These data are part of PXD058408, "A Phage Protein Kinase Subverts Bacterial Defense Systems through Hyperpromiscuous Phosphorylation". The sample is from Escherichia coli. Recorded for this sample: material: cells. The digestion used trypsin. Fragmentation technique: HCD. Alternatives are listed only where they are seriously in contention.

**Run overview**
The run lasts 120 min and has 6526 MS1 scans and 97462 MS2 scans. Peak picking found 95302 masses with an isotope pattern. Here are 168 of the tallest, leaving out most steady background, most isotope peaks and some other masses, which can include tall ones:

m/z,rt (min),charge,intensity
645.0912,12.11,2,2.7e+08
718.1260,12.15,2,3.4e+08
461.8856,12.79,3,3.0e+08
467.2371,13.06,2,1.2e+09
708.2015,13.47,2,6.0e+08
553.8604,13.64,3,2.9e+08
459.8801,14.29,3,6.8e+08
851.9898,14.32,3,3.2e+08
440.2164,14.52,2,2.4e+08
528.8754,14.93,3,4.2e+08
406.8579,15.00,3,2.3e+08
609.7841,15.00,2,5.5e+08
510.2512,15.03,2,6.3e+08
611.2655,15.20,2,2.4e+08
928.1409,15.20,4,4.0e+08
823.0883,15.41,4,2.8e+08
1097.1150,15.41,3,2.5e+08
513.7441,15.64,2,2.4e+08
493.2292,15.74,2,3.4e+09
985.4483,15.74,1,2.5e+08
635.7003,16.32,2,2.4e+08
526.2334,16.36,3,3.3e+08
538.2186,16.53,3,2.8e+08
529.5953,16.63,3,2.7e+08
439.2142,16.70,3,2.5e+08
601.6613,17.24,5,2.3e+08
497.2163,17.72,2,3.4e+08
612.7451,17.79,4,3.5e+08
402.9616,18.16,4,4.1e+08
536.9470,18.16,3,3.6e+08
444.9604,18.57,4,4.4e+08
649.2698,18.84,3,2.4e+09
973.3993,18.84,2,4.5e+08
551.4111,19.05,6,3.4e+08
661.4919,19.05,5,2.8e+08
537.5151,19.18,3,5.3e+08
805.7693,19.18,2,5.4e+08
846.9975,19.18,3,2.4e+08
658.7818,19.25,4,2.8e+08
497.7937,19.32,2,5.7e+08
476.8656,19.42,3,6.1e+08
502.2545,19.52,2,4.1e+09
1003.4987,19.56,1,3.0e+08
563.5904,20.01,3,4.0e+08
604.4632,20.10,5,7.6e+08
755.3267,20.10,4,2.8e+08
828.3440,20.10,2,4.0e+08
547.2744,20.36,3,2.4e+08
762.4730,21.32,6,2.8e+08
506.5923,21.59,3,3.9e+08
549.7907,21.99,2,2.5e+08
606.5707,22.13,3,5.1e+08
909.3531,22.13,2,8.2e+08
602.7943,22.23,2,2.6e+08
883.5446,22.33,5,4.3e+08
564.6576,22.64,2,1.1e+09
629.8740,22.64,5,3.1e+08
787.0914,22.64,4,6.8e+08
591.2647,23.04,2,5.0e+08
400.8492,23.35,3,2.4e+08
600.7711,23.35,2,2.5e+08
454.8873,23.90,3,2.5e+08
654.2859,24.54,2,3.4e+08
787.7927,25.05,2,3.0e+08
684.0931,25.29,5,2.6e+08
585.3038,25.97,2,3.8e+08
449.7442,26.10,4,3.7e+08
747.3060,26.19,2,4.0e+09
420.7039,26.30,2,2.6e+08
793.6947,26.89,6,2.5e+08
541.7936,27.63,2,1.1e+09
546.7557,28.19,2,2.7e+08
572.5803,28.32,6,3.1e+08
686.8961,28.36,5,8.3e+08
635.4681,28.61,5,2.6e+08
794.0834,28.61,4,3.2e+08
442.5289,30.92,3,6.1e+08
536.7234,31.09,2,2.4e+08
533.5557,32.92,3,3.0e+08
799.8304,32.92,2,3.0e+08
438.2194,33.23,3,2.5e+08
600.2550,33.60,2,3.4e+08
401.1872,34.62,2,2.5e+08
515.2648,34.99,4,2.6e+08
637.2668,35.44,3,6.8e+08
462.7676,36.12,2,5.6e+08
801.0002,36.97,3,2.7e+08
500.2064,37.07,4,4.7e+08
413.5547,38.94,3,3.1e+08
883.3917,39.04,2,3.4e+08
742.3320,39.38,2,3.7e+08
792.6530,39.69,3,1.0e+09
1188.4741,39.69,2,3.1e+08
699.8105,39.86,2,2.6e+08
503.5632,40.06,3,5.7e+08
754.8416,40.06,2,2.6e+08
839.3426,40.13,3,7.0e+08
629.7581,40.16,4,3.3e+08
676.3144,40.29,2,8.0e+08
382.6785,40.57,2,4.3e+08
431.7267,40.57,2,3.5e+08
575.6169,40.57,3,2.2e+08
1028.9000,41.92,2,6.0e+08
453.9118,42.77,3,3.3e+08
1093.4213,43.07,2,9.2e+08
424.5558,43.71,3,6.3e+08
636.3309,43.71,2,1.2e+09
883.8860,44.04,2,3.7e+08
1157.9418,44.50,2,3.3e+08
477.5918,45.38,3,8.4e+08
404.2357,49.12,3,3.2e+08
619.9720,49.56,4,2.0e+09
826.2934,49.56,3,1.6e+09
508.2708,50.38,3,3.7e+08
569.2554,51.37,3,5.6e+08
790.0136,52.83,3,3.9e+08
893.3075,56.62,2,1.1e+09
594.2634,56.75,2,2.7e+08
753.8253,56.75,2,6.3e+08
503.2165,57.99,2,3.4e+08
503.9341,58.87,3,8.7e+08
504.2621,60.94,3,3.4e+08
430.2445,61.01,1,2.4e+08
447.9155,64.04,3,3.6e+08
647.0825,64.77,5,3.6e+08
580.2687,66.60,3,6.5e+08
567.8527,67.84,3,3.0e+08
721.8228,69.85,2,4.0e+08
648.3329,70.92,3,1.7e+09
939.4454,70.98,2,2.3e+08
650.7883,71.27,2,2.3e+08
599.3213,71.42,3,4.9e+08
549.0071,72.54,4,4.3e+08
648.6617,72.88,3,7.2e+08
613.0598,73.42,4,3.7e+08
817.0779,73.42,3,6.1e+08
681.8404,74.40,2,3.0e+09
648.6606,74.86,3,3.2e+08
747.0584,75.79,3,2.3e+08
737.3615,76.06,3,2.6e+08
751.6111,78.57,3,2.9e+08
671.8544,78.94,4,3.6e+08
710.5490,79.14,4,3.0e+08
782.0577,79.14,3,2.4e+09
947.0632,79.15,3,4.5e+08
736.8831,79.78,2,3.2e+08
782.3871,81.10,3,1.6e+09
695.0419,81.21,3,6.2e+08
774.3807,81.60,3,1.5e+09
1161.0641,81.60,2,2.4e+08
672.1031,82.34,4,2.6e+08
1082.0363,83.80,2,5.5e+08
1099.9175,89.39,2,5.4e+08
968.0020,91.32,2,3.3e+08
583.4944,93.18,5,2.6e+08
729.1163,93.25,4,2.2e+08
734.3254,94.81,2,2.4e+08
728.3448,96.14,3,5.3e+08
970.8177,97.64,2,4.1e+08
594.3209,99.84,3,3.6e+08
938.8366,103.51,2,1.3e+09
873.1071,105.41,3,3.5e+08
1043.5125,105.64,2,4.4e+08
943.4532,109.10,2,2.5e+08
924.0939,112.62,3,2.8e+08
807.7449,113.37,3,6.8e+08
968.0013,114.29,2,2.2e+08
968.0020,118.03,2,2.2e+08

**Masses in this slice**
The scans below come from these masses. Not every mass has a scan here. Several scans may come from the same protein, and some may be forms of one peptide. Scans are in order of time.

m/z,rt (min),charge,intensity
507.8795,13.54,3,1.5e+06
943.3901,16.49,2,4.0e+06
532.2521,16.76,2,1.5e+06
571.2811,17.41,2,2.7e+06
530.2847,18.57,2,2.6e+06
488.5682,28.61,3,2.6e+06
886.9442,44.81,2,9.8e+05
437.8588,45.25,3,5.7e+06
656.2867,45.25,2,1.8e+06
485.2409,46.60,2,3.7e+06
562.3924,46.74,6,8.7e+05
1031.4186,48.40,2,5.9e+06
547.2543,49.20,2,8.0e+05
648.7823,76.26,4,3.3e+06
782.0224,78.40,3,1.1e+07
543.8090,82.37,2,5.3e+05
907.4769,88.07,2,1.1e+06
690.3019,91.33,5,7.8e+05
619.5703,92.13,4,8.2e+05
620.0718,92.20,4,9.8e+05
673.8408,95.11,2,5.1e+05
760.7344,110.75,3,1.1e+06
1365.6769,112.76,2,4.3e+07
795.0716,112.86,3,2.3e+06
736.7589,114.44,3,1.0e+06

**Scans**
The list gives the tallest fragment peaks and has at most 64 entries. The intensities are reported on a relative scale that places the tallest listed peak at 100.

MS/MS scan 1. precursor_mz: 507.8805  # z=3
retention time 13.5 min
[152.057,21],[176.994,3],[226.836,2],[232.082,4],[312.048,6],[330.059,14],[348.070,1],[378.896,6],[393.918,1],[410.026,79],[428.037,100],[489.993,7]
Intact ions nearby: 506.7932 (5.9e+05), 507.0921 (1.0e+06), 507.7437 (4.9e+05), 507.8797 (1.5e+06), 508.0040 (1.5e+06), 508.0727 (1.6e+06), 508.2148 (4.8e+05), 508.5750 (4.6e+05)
Identified fragments: no assignments
Putative IDs: unassigned

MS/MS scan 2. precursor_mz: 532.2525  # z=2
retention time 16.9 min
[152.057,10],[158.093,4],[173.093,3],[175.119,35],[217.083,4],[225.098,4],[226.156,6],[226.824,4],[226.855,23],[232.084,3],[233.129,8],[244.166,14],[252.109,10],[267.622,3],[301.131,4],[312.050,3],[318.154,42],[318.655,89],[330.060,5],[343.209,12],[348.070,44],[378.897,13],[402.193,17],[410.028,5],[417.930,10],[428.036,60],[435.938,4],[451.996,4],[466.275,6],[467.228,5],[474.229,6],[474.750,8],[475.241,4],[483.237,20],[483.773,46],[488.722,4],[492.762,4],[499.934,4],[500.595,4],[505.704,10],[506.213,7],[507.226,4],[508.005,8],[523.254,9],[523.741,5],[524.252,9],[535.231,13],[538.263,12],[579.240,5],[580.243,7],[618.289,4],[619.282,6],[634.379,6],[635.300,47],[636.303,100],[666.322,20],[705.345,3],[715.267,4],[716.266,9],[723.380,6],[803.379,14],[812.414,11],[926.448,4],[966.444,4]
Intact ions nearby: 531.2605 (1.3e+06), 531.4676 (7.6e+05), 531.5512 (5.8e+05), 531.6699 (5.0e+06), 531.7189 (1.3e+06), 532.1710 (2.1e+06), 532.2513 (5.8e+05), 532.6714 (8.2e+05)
Identified fragments:
* 175.119 = y1 +R
* 467.228 = y3 +YE
* 538.263 = y4 +A
* 666.322 = y5 +Q
* 803.379 = y6 +H
* 402.193 = y6^2
* 966.444 = y7 +Y
* 158.093 = y1-NH3
* 233.129 = a2
* 523.741 = precursor-NH3^2
Putative IDs:
  PYHQAYER - near certain, 99%
Source protein: Formyltetrahydrofolate deformylase (purU, P37051)

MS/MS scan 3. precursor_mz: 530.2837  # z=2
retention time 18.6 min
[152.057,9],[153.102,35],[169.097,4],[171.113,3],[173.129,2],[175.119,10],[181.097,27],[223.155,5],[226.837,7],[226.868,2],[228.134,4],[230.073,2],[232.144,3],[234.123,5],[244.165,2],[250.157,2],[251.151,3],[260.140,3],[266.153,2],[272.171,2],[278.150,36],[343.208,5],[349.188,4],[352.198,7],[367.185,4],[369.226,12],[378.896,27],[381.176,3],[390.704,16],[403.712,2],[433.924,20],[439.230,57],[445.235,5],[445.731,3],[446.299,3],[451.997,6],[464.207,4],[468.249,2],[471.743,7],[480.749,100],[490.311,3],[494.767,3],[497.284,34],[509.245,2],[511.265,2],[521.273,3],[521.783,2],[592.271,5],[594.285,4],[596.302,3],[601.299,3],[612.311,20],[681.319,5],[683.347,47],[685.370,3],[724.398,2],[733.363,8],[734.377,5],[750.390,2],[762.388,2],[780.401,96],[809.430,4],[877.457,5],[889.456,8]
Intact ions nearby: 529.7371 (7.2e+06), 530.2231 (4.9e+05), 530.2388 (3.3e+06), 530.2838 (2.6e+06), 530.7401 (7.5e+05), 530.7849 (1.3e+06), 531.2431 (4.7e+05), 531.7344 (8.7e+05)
Identified fragments:
* 468.249 = y4
* 596.302 = y5 +Q
* 733.363 = y6 +H
* 367.185 = y6^2
* 889.456 = y8 +GV
* 445.235 = y8^2
* 494.767 = y9^2 +V
* 171.113 = b2 +AV
* 228.134 = b3 +G
* 750.390 = b8
* 153.102 = b2-H2O
* 521.273 = precursor-H2O^2
Putative IDs:
  AVGVHQSAYK - very likely, 90%
Source protein: Asparagine synthetase B [glutamine-hydrolyzing] (asnB, P22106)

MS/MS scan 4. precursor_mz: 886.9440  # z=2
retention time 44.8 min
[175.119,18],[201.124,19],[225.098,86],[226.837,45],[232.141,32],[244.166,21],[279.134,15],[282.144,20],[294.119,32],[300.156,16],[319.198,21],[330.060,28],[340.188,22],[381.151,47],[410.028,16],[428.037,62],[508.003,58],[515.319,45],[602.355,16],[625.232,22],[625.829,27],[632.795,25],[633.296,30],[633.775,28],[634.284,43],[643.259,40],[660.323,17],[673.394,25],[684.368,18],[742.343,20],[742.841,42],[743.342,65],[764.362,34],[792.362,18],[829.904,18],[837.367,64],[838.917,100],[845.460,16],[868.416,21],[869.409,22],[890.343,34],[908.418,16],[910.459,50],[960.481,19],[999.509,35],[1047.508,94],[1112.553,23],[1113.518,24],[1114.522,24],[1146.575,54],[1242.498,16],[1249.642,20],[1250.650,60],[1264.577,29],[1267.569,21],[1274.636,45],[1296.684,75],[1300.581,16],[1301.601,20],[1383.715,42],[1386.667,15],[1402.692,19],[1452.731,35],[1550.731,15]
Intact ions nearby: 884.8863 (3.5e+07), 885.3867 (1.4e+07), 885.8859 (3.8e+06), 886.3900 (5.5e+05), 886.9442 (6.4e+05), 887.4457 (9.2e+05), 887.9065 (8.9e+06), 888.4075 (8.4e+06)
Identified fragments:
* 175.119 = y1 +R
* 960.481 = y8
* 1047.508 = y9 +S
* 1146.575 = y10 +V
* 1274.636 = y11 +Q
* 1402.692 = y12 +Q
* 300.156 = b3 +EVA
* 282.144 = b3-H2O
* 201.124 = a2
Putative IDs:
  EVAAQQVSDQQLETAR - near certain, 99%
Source protein: Asparagine synthetase B [glutamine-hydrolyzing] (asnB, P22106)

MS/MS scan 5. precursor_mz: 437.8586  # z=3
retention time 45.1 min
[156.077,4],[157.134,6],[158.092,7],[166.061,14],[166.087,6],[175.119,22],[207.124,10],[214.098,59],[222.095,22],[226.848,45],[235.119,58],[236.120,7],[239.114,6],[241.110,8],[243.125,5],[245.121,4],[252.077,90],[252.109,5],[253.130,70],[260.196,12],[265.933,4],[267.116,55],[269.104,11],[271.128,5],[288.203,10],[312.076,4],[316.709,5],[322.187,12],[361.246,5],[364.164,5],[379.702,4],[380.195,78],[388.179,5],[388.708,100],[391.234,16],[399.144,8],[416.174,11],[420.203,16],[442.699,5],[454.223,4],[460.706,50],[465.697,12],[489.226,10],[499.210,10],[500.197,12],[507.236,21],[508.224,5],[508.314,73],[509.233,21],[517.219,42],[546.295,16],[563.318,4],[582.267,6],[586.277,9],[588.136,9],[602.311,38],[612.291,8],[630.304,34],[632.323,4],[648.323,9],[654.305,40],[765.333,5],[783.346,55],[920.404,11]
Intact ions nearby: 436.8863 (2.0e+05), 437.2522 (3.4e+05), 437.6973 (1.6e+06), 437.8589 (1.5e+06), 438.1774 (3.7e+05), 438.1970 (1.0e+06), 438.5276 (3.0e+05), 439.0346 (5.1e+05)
Identified fragments:
* 175.119 = y1 +R
* 420.203 = y4 +GGM
* 507.236 = y5 +S
* 654.305 = y6 +F
* 783.346 = y7 +E
* 920.404 = y8 +H
* 460.706 = y8^2
* 509.233 = y9^2 +P
* 158.092 = y1-NH3
* 489.226 = y5-H2O
* 765.333 = y7-H2O
* 267.116 = a2
* 364.164 = internal PHE
Putative IDs:
  MYPHEFSGGMR - near certain, 99%
Source protein: Oligopeptide transport ATP-binding protein OppD (oppD, P76027)

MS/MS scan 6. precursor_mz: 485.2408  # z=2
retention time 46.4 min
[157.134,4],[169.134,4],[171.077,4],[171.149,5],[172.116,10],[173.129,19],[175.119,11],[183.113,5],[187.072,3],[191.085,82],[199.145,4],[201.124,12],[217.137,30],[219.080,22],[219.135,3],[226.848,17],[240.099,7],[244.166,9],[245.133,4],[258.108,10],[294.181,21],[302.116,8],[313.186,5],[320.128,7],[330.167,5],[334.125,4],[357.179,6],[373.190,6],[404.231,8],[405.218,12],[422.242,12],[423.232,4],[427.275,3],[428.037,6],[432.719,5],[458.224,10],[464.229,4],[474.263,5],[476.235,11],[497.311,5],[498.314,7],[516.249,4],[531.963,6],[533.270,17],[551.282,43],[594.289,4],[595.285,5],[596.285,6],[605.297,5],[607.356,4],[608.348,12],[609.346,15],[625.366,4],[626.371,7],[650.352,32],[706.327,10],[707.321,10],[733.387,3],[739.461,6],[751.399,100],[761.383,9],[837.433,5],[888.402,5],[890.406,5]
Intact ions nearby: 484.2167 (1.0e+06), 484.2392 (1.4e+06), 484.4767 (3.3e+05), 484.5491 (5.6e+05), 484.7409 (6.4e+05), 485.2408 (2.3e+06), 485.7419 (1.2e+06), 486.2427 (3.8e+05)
Identified fragments:
* 294.181 = y2 +FK
* 422.242 = y3 +Q
* 551.282 = y4 +E
* 650.352 = y5 +V
* 751.399 = y6 +T
* 219.080 = b2 +SM
* 320.128 = b3 +T
* 404.231 = y3-H2O
* 405.218 = y3-NH3
* 533.270 = y4-H2O
* 733.387 = y6-H2O
* 432.719 = y7-H2O^2
* 302.116 = b3-H2O
* 191.085 = a2
* 476.235 = precursor-H2O^2
* 173.129 = internal TV-CO
* 183.113 = internal TV-H2O
* 201.124 = internal TV
* 240.099 = internal EQ-H2O
* 258.108 = internal EQ
* 330.167 = internal TVE
* 357.179 = internal VEQ
* 458.224 = internal TVEQ
Putative IDs:
  SMTVEQFK - near certain, 99%

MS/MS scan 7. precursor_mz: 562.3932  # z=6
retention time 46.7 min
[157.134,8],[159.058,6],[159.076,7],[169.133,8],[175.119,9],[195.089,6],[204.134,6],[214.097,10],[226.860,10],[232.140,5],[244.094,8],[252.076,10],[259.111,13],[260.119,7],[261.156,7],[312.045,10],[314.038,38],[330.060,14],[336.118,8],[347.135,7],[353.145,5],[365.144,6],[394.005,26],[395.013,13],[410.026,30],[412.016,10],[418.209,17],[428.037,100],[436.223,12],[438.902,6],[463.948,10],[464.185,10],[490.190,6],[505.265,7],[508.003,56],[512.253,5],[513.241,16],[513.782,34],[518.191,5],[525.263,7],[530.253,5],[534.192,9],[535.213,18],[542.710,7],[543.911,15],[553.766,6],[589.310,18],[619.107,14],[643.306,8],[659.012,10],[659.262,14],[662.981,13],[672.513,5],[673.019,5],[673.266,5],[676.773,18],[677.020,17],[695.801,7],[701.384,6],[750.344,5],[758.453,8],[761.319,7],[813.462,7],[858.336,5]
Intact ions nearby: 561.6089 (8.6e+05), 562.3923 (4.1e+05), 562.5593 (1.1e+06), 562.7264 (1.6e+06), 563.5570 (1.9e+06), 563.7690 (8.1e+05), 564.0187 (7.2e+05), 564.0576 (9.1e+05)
Identified fragments:
* 204.134 = y2 +GK
* 261.156 = y3 +G
* 512.253 = y5 +NH
* 643.306 = y6 +M
* 695.801 = y13^2
* 761.319 = y14^2 +M
* 336.118 = b3 +YGD
* 464.185 = b4 +Q
* 535.213 = b5 +A
* 518.191 = b5-NH3
Putative IDs:
  YGDQAMAGMDHSQMMGHMGHGNMNHMNHGGK - very likely, 90%
Source protein: Multicopper oxidase CueO (cueO, P36649)

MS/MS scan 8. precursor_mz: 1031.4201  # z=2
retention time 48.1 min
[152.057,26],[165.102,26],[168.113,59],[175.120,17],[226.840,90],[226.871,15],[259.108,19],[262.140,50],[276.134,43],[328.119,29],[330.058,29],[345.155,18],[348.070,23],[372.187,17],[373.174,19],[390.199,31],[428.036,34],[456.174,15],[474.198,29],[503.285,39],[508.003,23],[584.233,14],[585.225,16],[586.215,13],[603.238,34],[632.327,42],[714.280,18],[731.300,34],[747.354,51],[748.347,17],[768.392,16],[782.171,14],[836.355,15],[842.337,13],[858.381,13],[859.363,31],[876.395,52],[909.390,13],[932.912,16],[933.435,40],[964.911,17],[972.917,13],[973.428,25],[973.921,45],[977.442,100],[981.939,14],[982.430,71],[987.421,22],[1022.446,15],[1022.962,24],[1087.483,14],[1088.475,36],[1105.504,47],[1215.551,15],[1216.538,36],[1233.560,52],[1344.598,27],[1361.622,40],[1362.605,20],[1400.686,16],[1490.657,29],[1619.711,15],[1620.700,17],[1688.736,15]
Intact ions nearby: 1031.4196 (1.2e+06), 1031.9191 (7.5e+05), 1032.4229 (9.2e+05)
Identified fragments:
* 262.140 = y2 +DK
* 390.199 = y3 +Q
* 503.285 = y4 +L
* 632.327 = y5 +E
* 747.354 = y6 +D
* 876.395 = y7 +E
* 977.442 = y8 +T
* 1105.504 = y9 +Q
* 1233.560 = y10 +Q
* 1361.622 = y11 +Q
* 1490.657 = y12 +E
* 1619.711 = y13 +E
* 276.134 = b2 +FQ
* 372.187 = y3-H2O
* 373.174 = y3-NH3
* 858.381 = y7-H2O
* 1087.483 = y9-H2O
* 1215.551 = y10-H2O
* 1216.538 = y10-NH3
* 1344.598 = y11-NH3
* 1688.736 = y14-H3PO4
* 259.108 = b2-NH3
* 345.155 = b3-H3PO4
* 474.198 = b4-H3PO4
* 603.238 = b5-H3PO4
* 731.300 = b6-H3PO4
* 859.363 = b7-H3PO4
* 987.421 = b8-H3PO4
* 1088.475 = b9-H3PO4
* 982.430 = precursor-H3PO4^2
Putative IDs:
  FQS(ph)EEQQQTEDELQDK - near certain, 99%
Source protein: Beta-casein (CSN2, P02666, Bos taurus), a common contaminant

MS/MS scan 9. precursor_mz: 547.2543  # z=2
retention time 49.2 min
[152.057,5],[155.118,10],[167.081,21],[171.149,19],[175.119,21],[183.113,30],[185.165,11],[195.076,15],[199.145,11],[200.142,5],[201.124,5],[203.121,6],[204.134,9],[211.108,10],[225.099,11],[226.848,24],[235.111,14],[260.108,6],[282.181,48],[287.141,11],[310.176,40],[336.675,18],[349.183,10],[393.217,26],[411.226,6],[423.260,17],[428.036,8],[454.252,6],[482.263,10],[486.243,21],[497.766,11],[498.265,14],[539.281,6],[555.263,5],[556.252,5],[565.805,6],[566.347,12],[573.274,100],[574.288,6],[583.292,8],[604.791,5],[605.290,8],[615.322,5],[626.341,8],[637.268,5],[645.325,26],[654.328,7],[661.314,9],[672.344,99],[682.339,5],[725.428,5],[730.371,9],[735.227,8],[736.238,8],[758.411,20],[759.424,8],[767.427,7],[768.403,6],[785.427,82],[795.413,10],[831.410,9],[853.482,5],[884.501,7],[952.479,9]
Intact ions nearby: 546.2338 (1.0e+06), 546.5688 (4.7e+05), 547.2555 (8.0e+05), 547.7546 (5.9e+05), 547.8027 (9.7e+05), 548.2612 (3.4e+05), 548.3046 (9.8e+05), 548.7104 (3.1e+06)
Identified fragments:
* 175.119 = y1 +R
* 454.252 = y4 +AAH
* 583.292 = y5 +E
* 831.410 = y7 +TF
Putative IDs:
  DFTFEAAHR - very likely, 90%
Source protein: 6-carboxy-5,6,7,8-tetrahydropterin synthase (queD, P65871)

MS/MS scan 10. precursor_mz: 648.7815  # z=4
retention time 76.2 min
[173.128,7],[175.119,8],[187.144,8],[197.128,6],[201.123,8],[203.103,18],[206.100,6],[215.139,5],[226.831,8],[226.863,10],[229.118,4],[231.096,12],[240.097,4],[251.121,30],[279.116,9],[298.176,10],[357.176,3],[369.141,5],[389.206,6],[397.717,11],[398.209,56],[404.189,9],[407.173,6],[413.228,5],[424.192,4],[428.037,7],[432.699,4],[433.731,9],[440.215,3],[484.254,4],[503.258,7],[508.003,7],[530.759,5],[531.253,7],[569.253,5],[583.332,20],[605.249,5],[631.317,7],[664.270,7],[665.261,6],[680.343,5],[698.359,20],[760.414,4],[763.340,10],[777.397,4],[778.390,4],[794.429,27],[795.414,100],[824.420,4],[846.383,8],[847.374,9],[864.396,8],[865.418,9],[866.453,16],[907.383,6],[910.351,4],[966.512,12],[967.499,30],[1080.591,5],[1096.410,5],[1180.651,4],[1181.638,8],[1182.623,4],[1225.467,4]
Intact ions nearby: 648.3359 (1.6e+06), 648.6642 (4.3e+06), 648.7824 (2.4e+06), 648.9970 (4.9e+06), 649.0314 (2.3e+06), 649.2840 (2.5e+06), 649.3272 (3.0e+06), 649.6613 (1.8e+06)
Identified fragments:
* 175.119 = y1 +R
* 404.189 = y3 +ND
* 503.258 = y4 +V
* 631.317 = y5 +Q
* 1225.467 = y8 +DAC(gsh)
* 231.096 = b2 +TE
* 907.383 = b8
* 569.253 = b10-H2O^2
* 203.103 = a2
Putative IDs:
  TEFDKDNGFTVLDAC(gsh)QVNDR - toss-up, 40%
Source protein: Agmatinase (speB, P60652), if the peptide is right

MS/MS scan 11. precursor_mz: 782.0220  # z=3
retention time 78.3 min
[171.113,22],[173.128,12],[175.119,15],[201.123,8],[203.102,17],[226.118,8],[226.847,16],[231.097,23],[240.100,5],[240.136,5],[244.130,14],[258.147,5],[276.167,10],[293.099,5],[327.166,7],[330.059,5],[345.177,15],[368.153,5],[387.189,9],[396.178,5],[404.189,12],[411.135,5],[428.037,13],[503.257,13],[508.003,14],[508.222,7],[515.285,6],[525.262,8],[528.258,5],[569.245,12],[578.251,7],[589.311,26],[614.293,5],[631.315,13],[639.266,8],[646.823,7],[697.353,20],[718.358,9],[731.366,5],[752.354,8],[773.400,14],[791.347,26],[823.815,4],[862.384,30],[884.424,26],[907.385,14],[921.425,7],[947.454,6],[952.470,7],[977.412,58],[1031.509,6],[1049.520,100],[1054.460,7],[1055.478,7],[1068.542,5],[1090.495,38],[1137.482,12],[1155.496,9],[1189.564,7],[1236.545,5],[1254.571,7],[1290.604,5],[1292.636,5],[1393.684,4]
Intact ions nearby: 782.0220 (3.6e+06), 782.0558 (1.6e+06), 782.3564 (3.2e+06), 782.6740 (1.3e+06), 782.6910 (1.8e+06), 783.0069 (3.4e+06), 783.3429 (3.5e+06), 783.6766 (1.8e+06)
Identified fragments:
* 175.119 = y1 +R
* 404.189 = y3 +ND
* 503.257 = y4 +V
* 631.315 = y5 +Q
* 791.347 = y6 +C(cam)
* 396.178 = y6^2
* 862.384 = y7 +A
* 977.412 = y8 +D
* 1090.495 = y9 +L
* 1189.564 = y10 +V
* 1290.604 = y11 +T
* 231.097 = b2 +TE
* 907.385 = b8
* 1155.496 = b10 +FT
* 578.251 = b10^2
* 1254.571 = b11 +V
* 614.293 = y5-NH3
* 1137.482 = b10-H2O
* 569.245 = b10-H2O^2
* 1236.545 = b11-H2O
* 203.102 = a2
* 173.128 = internal TV-CO
* 201.123 = internal TV
* 244.130 = internal DK
Putative IDs:
  TEFDKDNGFTVLDAC(cam)QVNDR - near certain, 99%
Source protein: Agmatinase (speB, P60652)

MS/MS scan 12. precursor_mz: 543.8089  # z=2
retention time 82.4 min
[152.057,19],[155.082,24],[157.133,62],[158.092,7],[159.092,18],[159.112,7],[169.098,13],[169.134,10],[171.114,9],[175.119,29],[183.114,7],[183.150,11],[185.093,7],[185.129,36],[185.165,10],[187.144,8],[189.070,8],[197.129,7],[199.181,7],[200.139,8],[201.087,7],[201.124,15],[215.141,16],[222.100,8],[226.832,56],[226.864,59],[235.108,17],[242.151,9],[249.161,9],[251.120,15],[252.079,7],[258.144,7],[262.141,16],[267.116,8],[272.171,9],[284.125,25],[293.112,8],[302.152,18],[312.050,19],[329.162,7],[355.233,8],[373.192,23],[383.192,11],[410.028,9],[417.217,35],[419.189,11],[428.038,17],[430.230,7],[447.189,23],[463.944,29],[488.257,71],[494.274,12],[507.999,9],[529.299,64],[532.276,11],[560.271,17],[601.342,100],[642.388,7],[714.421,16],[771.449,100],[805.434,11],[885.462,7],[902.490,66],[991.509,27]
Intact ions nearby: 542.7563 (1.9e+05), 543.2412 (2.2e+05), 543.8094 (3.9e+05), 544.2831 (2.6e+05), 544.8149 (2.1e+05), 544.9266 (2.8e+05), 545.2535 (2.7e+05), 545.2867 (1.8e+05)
Identified fragments:
* 175.119 = y1 +R
* 417.217 = y4 +ANG
* 488.257 = y5 +A
* 601.342 = y6 +L
* 714.421 = y7 +L
* 771.449 = y8 +G
* 902.490 = y9 +M
* 185.129 = b2 +AL
* 373.192 = b4 +MG
* 158.092 = y1-NH3
* 885.462 = y9-NH3
* 157.133 = a2
* 171.114 = internal GL
* 189.070 = internal MG
* 302.152 = internal LMG
* 355.233 = internal GLLA
Putative IDs:
  ALMGLLAANGR - near certain, 99%
Source protein: Oligopeptide transport ATP-binding protein OppD (oppD, P76027)

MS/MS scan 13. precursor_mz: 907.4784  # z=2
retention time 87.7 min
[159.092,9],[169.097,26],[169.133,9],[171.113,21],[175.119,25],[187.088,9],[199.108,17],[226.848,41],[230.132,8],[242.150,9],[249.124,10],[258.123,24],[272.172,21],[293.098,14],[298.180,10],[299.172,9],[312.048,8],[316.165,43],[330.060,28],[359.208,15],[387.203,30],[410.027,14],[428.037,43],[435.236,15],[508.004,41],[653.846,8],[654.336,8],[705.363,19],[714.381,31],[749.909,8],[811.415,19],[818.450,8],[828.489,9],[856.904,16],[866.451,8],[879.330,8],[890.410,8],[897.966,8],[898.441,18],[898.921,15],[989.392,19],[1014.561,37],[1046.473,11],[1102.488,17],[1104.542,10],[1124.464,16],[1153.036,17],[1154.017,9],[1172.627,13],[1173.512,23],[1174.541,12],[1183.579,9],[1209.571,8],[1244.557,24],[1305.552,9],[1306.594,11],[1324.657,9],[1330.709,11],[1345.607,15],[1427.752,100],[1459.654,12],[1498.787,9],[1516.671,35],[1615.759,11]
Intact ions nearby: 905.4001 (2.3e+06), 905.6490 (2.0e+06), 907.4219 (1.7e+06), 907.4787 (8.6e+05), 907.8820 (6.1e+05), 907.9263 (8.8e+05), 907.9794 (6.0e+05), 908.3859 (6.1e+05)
Identified fragments:
* 175.119 = y1 +R
* 705.363 = y7
* 818.450 = y8 +I
* 1014.561 = y10 +PV
* 1172.627 = y12 +GT
* 1330.709 = y14 +GT
* 1427.752 = y15 +P
* 714.381 = y15^2
* 1498.787 = y16 +A
* 749.909 = y16^2
* 169.097 = b2 +PA
* 316.165 = b3 +F
* 387.203 = b4 +A
* 359.208 = a4
Putative IDs:
  PAFAPGTGTPVIGGLTSDR - near certain, 99%
Source protein: Agmatinase (speB, P60652)

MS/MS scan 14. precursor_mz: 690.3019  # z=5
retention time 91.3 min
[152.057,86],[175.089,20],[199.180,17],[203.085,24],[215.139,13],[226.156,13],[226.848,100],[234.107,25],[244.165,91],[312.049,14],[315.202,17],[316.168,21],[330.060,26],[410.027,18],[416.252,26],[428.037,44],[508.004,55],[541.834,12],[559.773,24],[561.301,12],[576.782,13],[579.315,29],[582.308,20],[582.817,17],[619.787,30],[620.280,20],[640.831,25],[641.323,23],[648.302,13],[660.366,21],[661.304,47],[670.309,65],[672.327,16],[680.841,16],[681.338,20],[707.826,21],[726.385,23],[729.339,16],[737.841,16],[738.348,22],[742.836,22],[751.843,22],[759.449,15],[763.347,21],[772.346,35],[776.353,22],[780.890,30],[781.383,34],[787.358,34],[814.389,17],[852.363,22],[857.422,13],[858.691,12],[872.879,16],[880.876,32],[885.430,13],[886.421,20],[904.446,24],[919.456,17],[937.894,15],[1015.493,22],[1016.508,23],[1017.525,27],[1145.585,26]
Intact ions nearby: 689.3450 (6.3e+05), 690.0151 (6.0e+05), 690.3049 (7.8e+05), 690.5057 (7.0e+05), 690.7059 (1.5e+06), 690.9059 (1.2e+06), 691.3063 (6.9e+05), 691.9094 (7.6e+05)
Identified fragments:
* 244.165 = y2 +PK
* 315.202 = y3 +A
* 416.252 = y4 +T
* 579.315 = y5 +Y
* 726.385 = y6 +F
* 857.422 = y7 +M
* 1015.493 = y9 +GT
* 576.782 = y10^2 +H
* 707.826 = y12^2 +FD
* 772.346 = y13^2 +E
* 852.363 = y14^2 +C(cam)
* 880.876 = y15^2 +G
* 937.894 = y16^2 +N
* 203.085 = b2 +MA
* 316.168 = b3 +L
* 814.389 = b7
* 885.430 = b8 +A
* 619.787 = b11^2 +HTD
* 670.309 = b12^2 +T
* 751.843 = b13^2 +Y
* 787.358 = b14^2 +A
* 226.156 = y2-H2O
* 561.301 = y5-H2O
* 763.347 = y13-H2O^2
* 661.304 = b12-H2O^2
* 742.836 = b13-H2O^2
* 175.089 = a2
Putative IDs:
  MALVHFDAHTDTYANGC(cam)EFDHGTMFYTAPK - near certain, 99%
Source protein: Agmatinase (speB, P60652)

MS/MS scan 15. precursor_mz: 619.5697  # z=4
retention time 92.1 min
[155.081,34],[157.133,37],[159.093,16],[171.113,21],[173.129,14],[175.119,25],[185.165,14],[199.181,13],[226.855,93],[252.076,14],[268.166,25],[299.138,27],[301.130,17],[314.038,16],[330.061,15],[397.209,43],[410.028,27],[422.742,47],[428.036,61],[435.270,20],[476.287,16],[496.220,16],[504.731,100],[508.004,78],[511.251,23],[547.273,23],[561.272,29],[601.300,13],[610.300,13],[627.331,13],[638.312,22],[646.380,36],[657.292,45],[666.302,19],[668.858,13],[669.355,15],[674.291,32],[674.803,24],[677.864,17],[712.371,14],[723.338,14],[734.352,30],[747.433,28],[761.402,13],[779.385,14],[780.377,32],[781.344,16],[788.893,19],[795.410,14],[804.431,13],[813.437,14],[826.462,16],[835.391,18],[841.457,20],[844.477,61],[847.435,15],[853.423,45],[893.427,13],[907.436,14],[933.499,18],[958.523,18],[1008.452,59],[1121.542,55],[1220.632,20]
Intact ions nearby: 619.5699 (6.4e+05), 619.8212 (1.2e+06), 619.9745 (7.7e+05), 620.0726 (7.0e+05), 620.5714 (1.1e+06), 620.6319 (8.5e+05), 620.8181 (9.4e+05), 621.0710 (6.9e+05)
Identified fragments:
* 646.380 = y6
* 747.433 = y7 +T
* 844.477 = y8 +P
* 422.742 = y8^2
* 958.523 = y9 +N
* 677.864 = y13^2
* 666.302 = b5
* 779.385 = b6 +L
* 893.427 = b7 +N
* 1008.452 = b8 +D
* 504.731 = b8^2
* 1121.542 = b9 +I
* 561.272 = b9^2
* 638.312 = b11^2 +PG
* 826.462 = y8-H2O
* 668.858 = y13-H2O^2
* 669.355 = y13-NH3^2
* 496.220 = b8-NH3^2
* 268.166 = internal IPG
* 397.209 = internal PGLE
* 511.251 = internal PGLEN
Putative IDs:
  LDHHYLNDIPGLENPTSEVLAK - very likely, 90%
Source protein: 6-carboxy-5,6,7,8-tetrahydropterin synthase (queD, P65871)

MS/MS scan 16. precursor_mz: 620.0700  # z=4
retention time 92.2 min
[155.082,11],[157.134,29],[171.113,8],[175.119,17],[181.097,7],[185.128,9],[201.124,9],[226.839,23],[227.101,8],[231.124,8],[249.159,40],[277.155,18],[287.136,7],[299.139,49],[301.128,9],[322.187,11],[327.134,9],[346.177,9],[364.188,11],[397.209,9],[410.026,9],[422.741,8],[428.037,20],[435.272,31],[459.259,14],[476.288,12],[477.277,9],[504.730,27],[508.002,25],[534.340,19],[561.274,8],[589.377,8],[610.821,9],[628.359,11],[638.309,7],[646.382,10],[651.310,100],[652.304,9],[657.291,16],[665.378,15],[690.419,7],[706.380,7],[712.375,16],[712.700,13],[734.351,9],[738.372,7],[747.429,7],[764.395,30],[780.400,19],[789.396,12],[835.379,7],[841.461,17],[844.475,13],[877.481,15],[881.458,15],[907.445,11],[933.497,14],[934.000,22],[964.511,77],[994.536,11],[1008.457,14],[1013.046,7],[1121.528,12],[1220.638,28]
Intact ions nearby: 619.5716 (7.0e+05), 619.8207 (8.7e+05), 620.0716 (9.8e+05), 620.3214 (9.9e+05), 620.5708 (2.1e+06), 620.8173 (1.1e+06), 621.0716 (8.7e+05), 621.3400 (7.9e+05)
Identified fragments:
* 646.382 = y6
* 747.429 = y7 +T
* 844.475 = y8 +P
* 422.741 = y8^2
* 1008.457 = b8
* 504.730 = b8^2
* 1121.528 = b9 +I
* 561.274 = b9^2
* 638.309 = b11^2 +PG
* 628.359 = y6-H2O
* 201.124 = a2
Putative IDs:
  LDHHYLNDIPGLENPTSEVLAK at M+2 - very likely, 85%
Source protein: 6-carboxy-5,6,7,8-tetrahydropterin synthase (queD, P65871)

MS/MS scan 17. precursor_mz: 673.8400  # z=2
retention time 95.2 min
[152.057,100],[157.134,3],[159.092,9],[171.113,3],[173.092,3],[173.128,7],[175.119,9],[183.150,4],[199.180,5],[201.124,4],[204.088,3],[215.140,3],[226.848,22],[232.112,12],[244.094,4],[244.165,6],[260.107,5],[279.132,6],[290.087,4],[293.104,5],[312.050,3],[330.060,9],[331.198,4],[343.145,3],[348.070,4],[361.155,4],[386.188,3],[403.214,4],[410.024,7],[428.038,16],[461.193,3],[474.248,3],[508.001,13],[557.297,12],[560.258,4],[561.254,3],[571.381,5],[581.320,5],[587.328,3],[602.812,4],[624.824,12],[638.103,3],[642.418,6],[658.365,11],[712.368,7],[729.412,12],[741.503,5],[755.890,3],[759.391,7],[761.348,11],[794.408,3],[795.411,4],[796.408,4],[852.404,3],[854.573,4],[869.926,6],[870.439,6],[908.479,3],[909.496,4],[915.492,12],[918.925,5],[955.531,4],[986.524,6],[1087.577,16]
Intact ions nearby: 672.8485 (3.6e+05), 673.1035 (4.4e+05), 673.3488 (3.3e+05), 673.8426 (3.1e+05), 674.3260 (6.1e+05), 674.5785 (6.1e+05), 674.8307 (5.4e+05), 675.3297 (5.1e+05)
Identified fragments:
* 175.119 = y1 +R
* 403.214 = y3 +PM
* 474.248 = y4 +A
* 587.328 = y5 +L
* 658.365 = y6 +A
* 729.412 = y7 +A
* 915.492 = y8 +W
* 986.524 = y9 +A
* 1087.577 = y10 +T
* 260.107 = b2 +C(cam)V
* 361.155 = b3 +T
* 386.188 = y3-NH3
* 712.368 = y7-NH3
* 343.145 = b3-H2O
* 232.112 = a2
* 159.092 = imm W
Putative IDs:
  C(cam)VTAWAALAPMR - near certain, 99%

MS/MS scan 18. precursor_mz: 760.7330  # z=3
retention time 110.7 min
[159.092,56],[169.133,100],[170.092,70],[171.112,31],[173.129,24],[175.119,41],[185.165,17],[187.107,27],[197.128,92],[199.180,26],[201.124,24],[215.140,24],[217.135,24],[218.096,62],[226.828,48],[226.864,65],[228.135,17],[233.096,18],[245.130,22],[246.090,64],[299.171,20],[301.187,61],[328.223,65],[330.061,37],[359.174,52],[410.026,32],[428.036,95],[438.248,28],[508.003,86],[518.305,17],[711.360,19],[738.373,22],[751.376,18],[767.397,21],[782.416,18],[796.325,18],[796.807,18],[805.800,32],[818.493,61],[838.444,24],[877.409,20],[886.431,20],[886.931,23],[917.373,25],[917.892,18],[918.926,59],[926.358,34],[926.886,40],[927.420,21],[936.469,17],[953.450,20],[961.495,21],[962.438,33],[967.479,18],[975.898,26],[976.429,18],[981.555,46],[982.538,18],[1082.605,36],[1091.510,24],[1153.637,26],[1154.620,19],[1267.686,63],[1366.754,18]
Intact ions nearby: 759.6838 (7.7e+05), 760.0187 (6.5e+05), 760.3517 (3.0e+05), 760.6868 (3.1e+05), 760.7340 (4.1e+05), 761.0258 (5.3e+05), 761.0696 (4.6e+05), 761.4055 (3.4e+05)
Identified fragments:
* 301.187 = y3 +PGK
* 438.248 = y4 +H
* 818.493 = y8
* 981.555 = y9 +Y
* 1082.605 = y10 +T
* 1153.637 = y11 +A
* 1267.686 = y12 +N
* 1366.754 = y13 +V
* 246.090 = b2 +NM
* 359.174 = b3 +L
* 187.107 = y2-NH3
* 218.096 = a2
* 299.171 = internal LAN
Putative IDs:
  NMLANLEQVNATYGPLLHPGK - near certain, 99%
Source protein: Long-chain-fatty-acid--CoA ligase (fadD, Q8XDR6)

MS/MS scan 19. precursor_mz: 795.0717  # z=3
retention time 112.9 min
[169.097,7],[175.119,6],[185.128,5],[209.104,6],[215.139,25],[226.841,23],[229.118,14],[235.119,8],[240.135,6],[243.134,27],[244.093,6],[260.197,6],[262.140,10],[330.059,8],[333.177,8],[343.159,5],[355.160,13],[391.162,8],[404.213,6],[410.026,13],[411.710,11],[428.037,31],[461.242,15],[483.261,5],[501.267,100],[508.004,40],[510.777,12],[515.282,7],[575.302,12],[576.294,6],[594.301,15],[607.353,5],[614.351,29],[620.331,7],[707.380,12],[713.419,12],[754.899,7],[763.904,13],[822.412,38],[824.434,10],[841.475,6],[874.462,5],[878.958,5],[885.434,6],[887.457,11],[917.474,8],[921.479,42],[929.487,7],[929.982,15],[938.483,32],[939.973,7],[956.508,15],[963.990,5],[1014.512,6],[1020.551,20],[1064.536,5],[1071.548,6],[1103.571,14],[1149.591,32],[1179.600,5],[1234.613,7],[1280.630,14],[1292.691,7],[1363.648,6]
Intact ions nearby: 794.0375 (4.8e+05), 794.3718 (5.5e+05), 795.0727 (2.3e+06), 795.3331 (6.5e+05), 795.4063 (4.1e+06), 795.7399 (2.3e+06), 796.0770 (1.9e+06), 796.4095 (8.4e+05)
Identified fragments:
* 260.197 = y2 +LK
* 607.353 = y5 +FAE
* 1292.691 = y11
* 763.904 = y13^2 +PH
* 963.990 = y17^2
* 1014.512 = y18^2 +T
* 243.134 = b2 +LE
* 754.899 = y13-H2O^2
* 822.412 = b15-H2O^2
* 215.139 = a2
Putative IDs:
  LEITGEVDPHTGWIIDFAELK - very likely, 90%
Source protein: 6-carboxy-5,6,7,8-tetrahydropterin synthase (queD, P65871)

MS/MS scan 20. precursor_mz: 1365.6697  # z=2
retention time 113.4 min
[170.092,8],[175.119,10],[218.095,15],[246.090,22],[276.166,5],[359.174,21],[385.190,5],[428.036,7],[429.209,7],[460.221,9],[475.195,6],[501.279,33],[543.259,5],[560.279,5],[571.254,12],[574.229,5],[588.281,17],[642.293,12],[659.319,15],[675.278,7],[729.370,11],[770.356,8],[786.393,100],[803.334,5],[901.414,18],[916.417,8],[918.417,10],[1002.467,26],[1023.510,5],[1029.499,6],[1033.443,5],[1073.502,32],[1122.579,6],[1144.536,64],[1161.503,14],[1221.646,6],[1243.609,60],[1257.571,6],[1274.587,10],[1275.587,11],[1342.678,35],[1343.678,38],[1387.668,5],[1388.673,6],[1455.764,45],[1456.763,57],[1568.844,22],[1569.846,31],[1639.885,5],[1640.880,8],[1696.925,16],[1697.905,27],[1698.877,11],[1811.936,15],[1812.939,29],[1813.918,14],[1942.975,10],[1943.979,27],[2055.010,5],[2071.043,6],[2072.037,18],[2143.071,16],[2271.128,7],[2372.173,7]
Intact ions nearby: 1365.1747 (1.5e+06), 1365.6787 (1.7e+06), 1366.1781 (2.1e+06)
Identified fragments: no assignments
Putative IDs: not identified

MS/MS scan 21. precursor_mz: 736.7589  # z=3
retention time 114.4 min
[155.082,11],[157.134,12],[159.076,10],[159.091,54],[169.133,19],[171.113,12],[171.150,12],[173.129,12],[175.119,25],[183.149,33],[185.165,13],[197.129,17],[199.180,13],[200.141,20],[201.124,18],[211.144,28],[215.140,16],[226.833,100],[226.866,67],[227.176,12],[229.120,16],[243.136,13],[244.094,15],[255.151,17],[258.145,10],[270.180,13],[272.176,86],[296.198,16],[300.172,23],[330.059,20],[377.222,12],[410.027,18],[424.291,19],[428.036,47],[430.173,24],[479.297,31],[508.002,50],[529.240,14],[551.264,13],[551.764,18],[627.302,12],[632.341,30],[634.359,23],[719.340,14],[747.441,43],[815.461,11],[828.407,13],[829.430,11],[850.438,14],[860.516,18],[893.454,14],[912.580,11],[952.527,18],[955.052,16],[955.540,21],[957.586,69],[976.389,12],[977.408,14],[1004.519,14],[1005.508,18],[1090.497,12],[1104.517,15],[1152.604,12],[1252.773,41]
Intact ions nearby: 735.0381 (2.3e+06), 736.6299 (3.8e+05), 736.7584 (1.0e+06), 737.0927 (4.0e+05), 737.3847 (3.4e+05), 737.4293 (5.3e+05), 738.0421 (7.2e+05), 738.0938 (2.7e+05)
Identified fragments:
* 377.222 = y3 +MVK
* 634.359 = y6 +SAV
* 747.441 = y7 +L
* 860.516 = y8 +L
* 957.586 = y9 +P
* 479.297 = y9^2
* 1252.773 = y12 +PVV
* 955.052 = y17^2
* 300.172 = b2 +WI
* 828.407 = b6
* 1152.604 = b9 +KPV
* 272.176 = a2
* 258.145 = internal SAV
* 296.198 = internal PVV
* 424.291 = internal VKPV
* 430.173 = internal WDQ
* 529.240 = internal WDQV
* 159.091 = imm W
Putative IDs:
  WIWDQVKPVVPLLSAVMVK - near certain, 99%
Source protein: 6-carboxy-5,6,7,8-tetrahydropterin synthase (queD, P65871)

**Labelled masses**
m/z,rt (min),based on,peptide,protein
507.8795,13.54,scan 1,not assigned,-
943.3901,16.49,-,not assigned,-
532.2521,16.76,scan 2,PYHQAYER,purU
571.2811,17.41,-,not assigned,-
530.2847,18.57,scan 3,AVGVHQSAYK,asnB
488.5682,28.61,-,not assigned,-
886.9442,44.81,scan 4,EVAAQQVSDQQLETAR,asnB
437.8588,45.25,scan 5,MYPHEFSGGMR,oppD
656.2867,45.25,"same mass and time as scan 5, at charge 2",MYPHEFSGGMR,oppD
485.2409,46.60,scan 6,SMTVEQFK,-
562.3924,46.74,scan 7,YGDQAMAGMDHSQMMGHMGHGNMNHMNHGGK,cueO
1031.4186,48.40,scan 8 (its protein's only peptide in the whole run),FQS(ph)EEQQQTEDELQDK,"CSN2 of Bos taurus, a contaminant (rests on one peptide)"
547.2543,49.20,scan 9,DFTFEAAHR,queD
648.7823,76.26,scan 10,TEFDKDNGFTVLDAC(gsh)QVNDR (only a guess),"speB, if the peptide is right"
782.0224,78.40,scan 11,TEFDKDNGFTVLDAC(cam)QVNDR,speB
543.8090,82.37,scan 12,ALMGLLAANGR,oppD
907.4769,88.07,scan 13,PAFAPGTGTPVIGGLTSDR,speB
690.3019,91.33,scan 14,MALVHFDAHTDTYANGC(cam)EFDHGTMFYTAPK,speB
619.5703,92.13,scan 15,LDHHYLNDIPGLENPTSEVLAK,queD
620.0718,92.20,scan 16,LDHHYLNDIPGLENPTSEVLAK at M+2,queD
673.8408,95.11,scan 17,C(cam)VTAWAALAPMR,-
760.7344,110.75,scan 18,NMLANLEQVNATYGPLLHPGK,fadD
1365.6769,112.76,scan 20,not assigned,-
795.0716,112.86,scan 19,LEITGEVDPHTGWIIDFAELK,queD
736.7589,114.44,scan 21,WIWDQVKPVVPLLSAVMVK,queD

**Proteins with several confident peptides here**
- Scans 3 and 4: 2 peptides of Asparagine synthetase B [glutamine-hydrolyzing] (asnB, P22106). These scans cover residues 467-482 and 545-554 of its 554 residues.
- Scans 5 and 12: 2 peptides of Oligopeptide transport ATP-binding protein OppD (oppD, P76027). These scans cover residues 68-78 and 164-174 of its 337 residues.
- Scans 9, 15, 16, 19 and 21: 4 peptides of 6-carboxy-5,6,7,8-tetrahydropterin synthase (queD, P65871). These scans cover residues 9-17, 39-59 and 69-109 of its 121 residues.
- Scans 11, 13 and 14: 3 peptides of Agmatinase (speB, P60652). These scans cover residues 143-172, 188-207 and 236-254 of its 306 residues. Scan 10 may belong here too.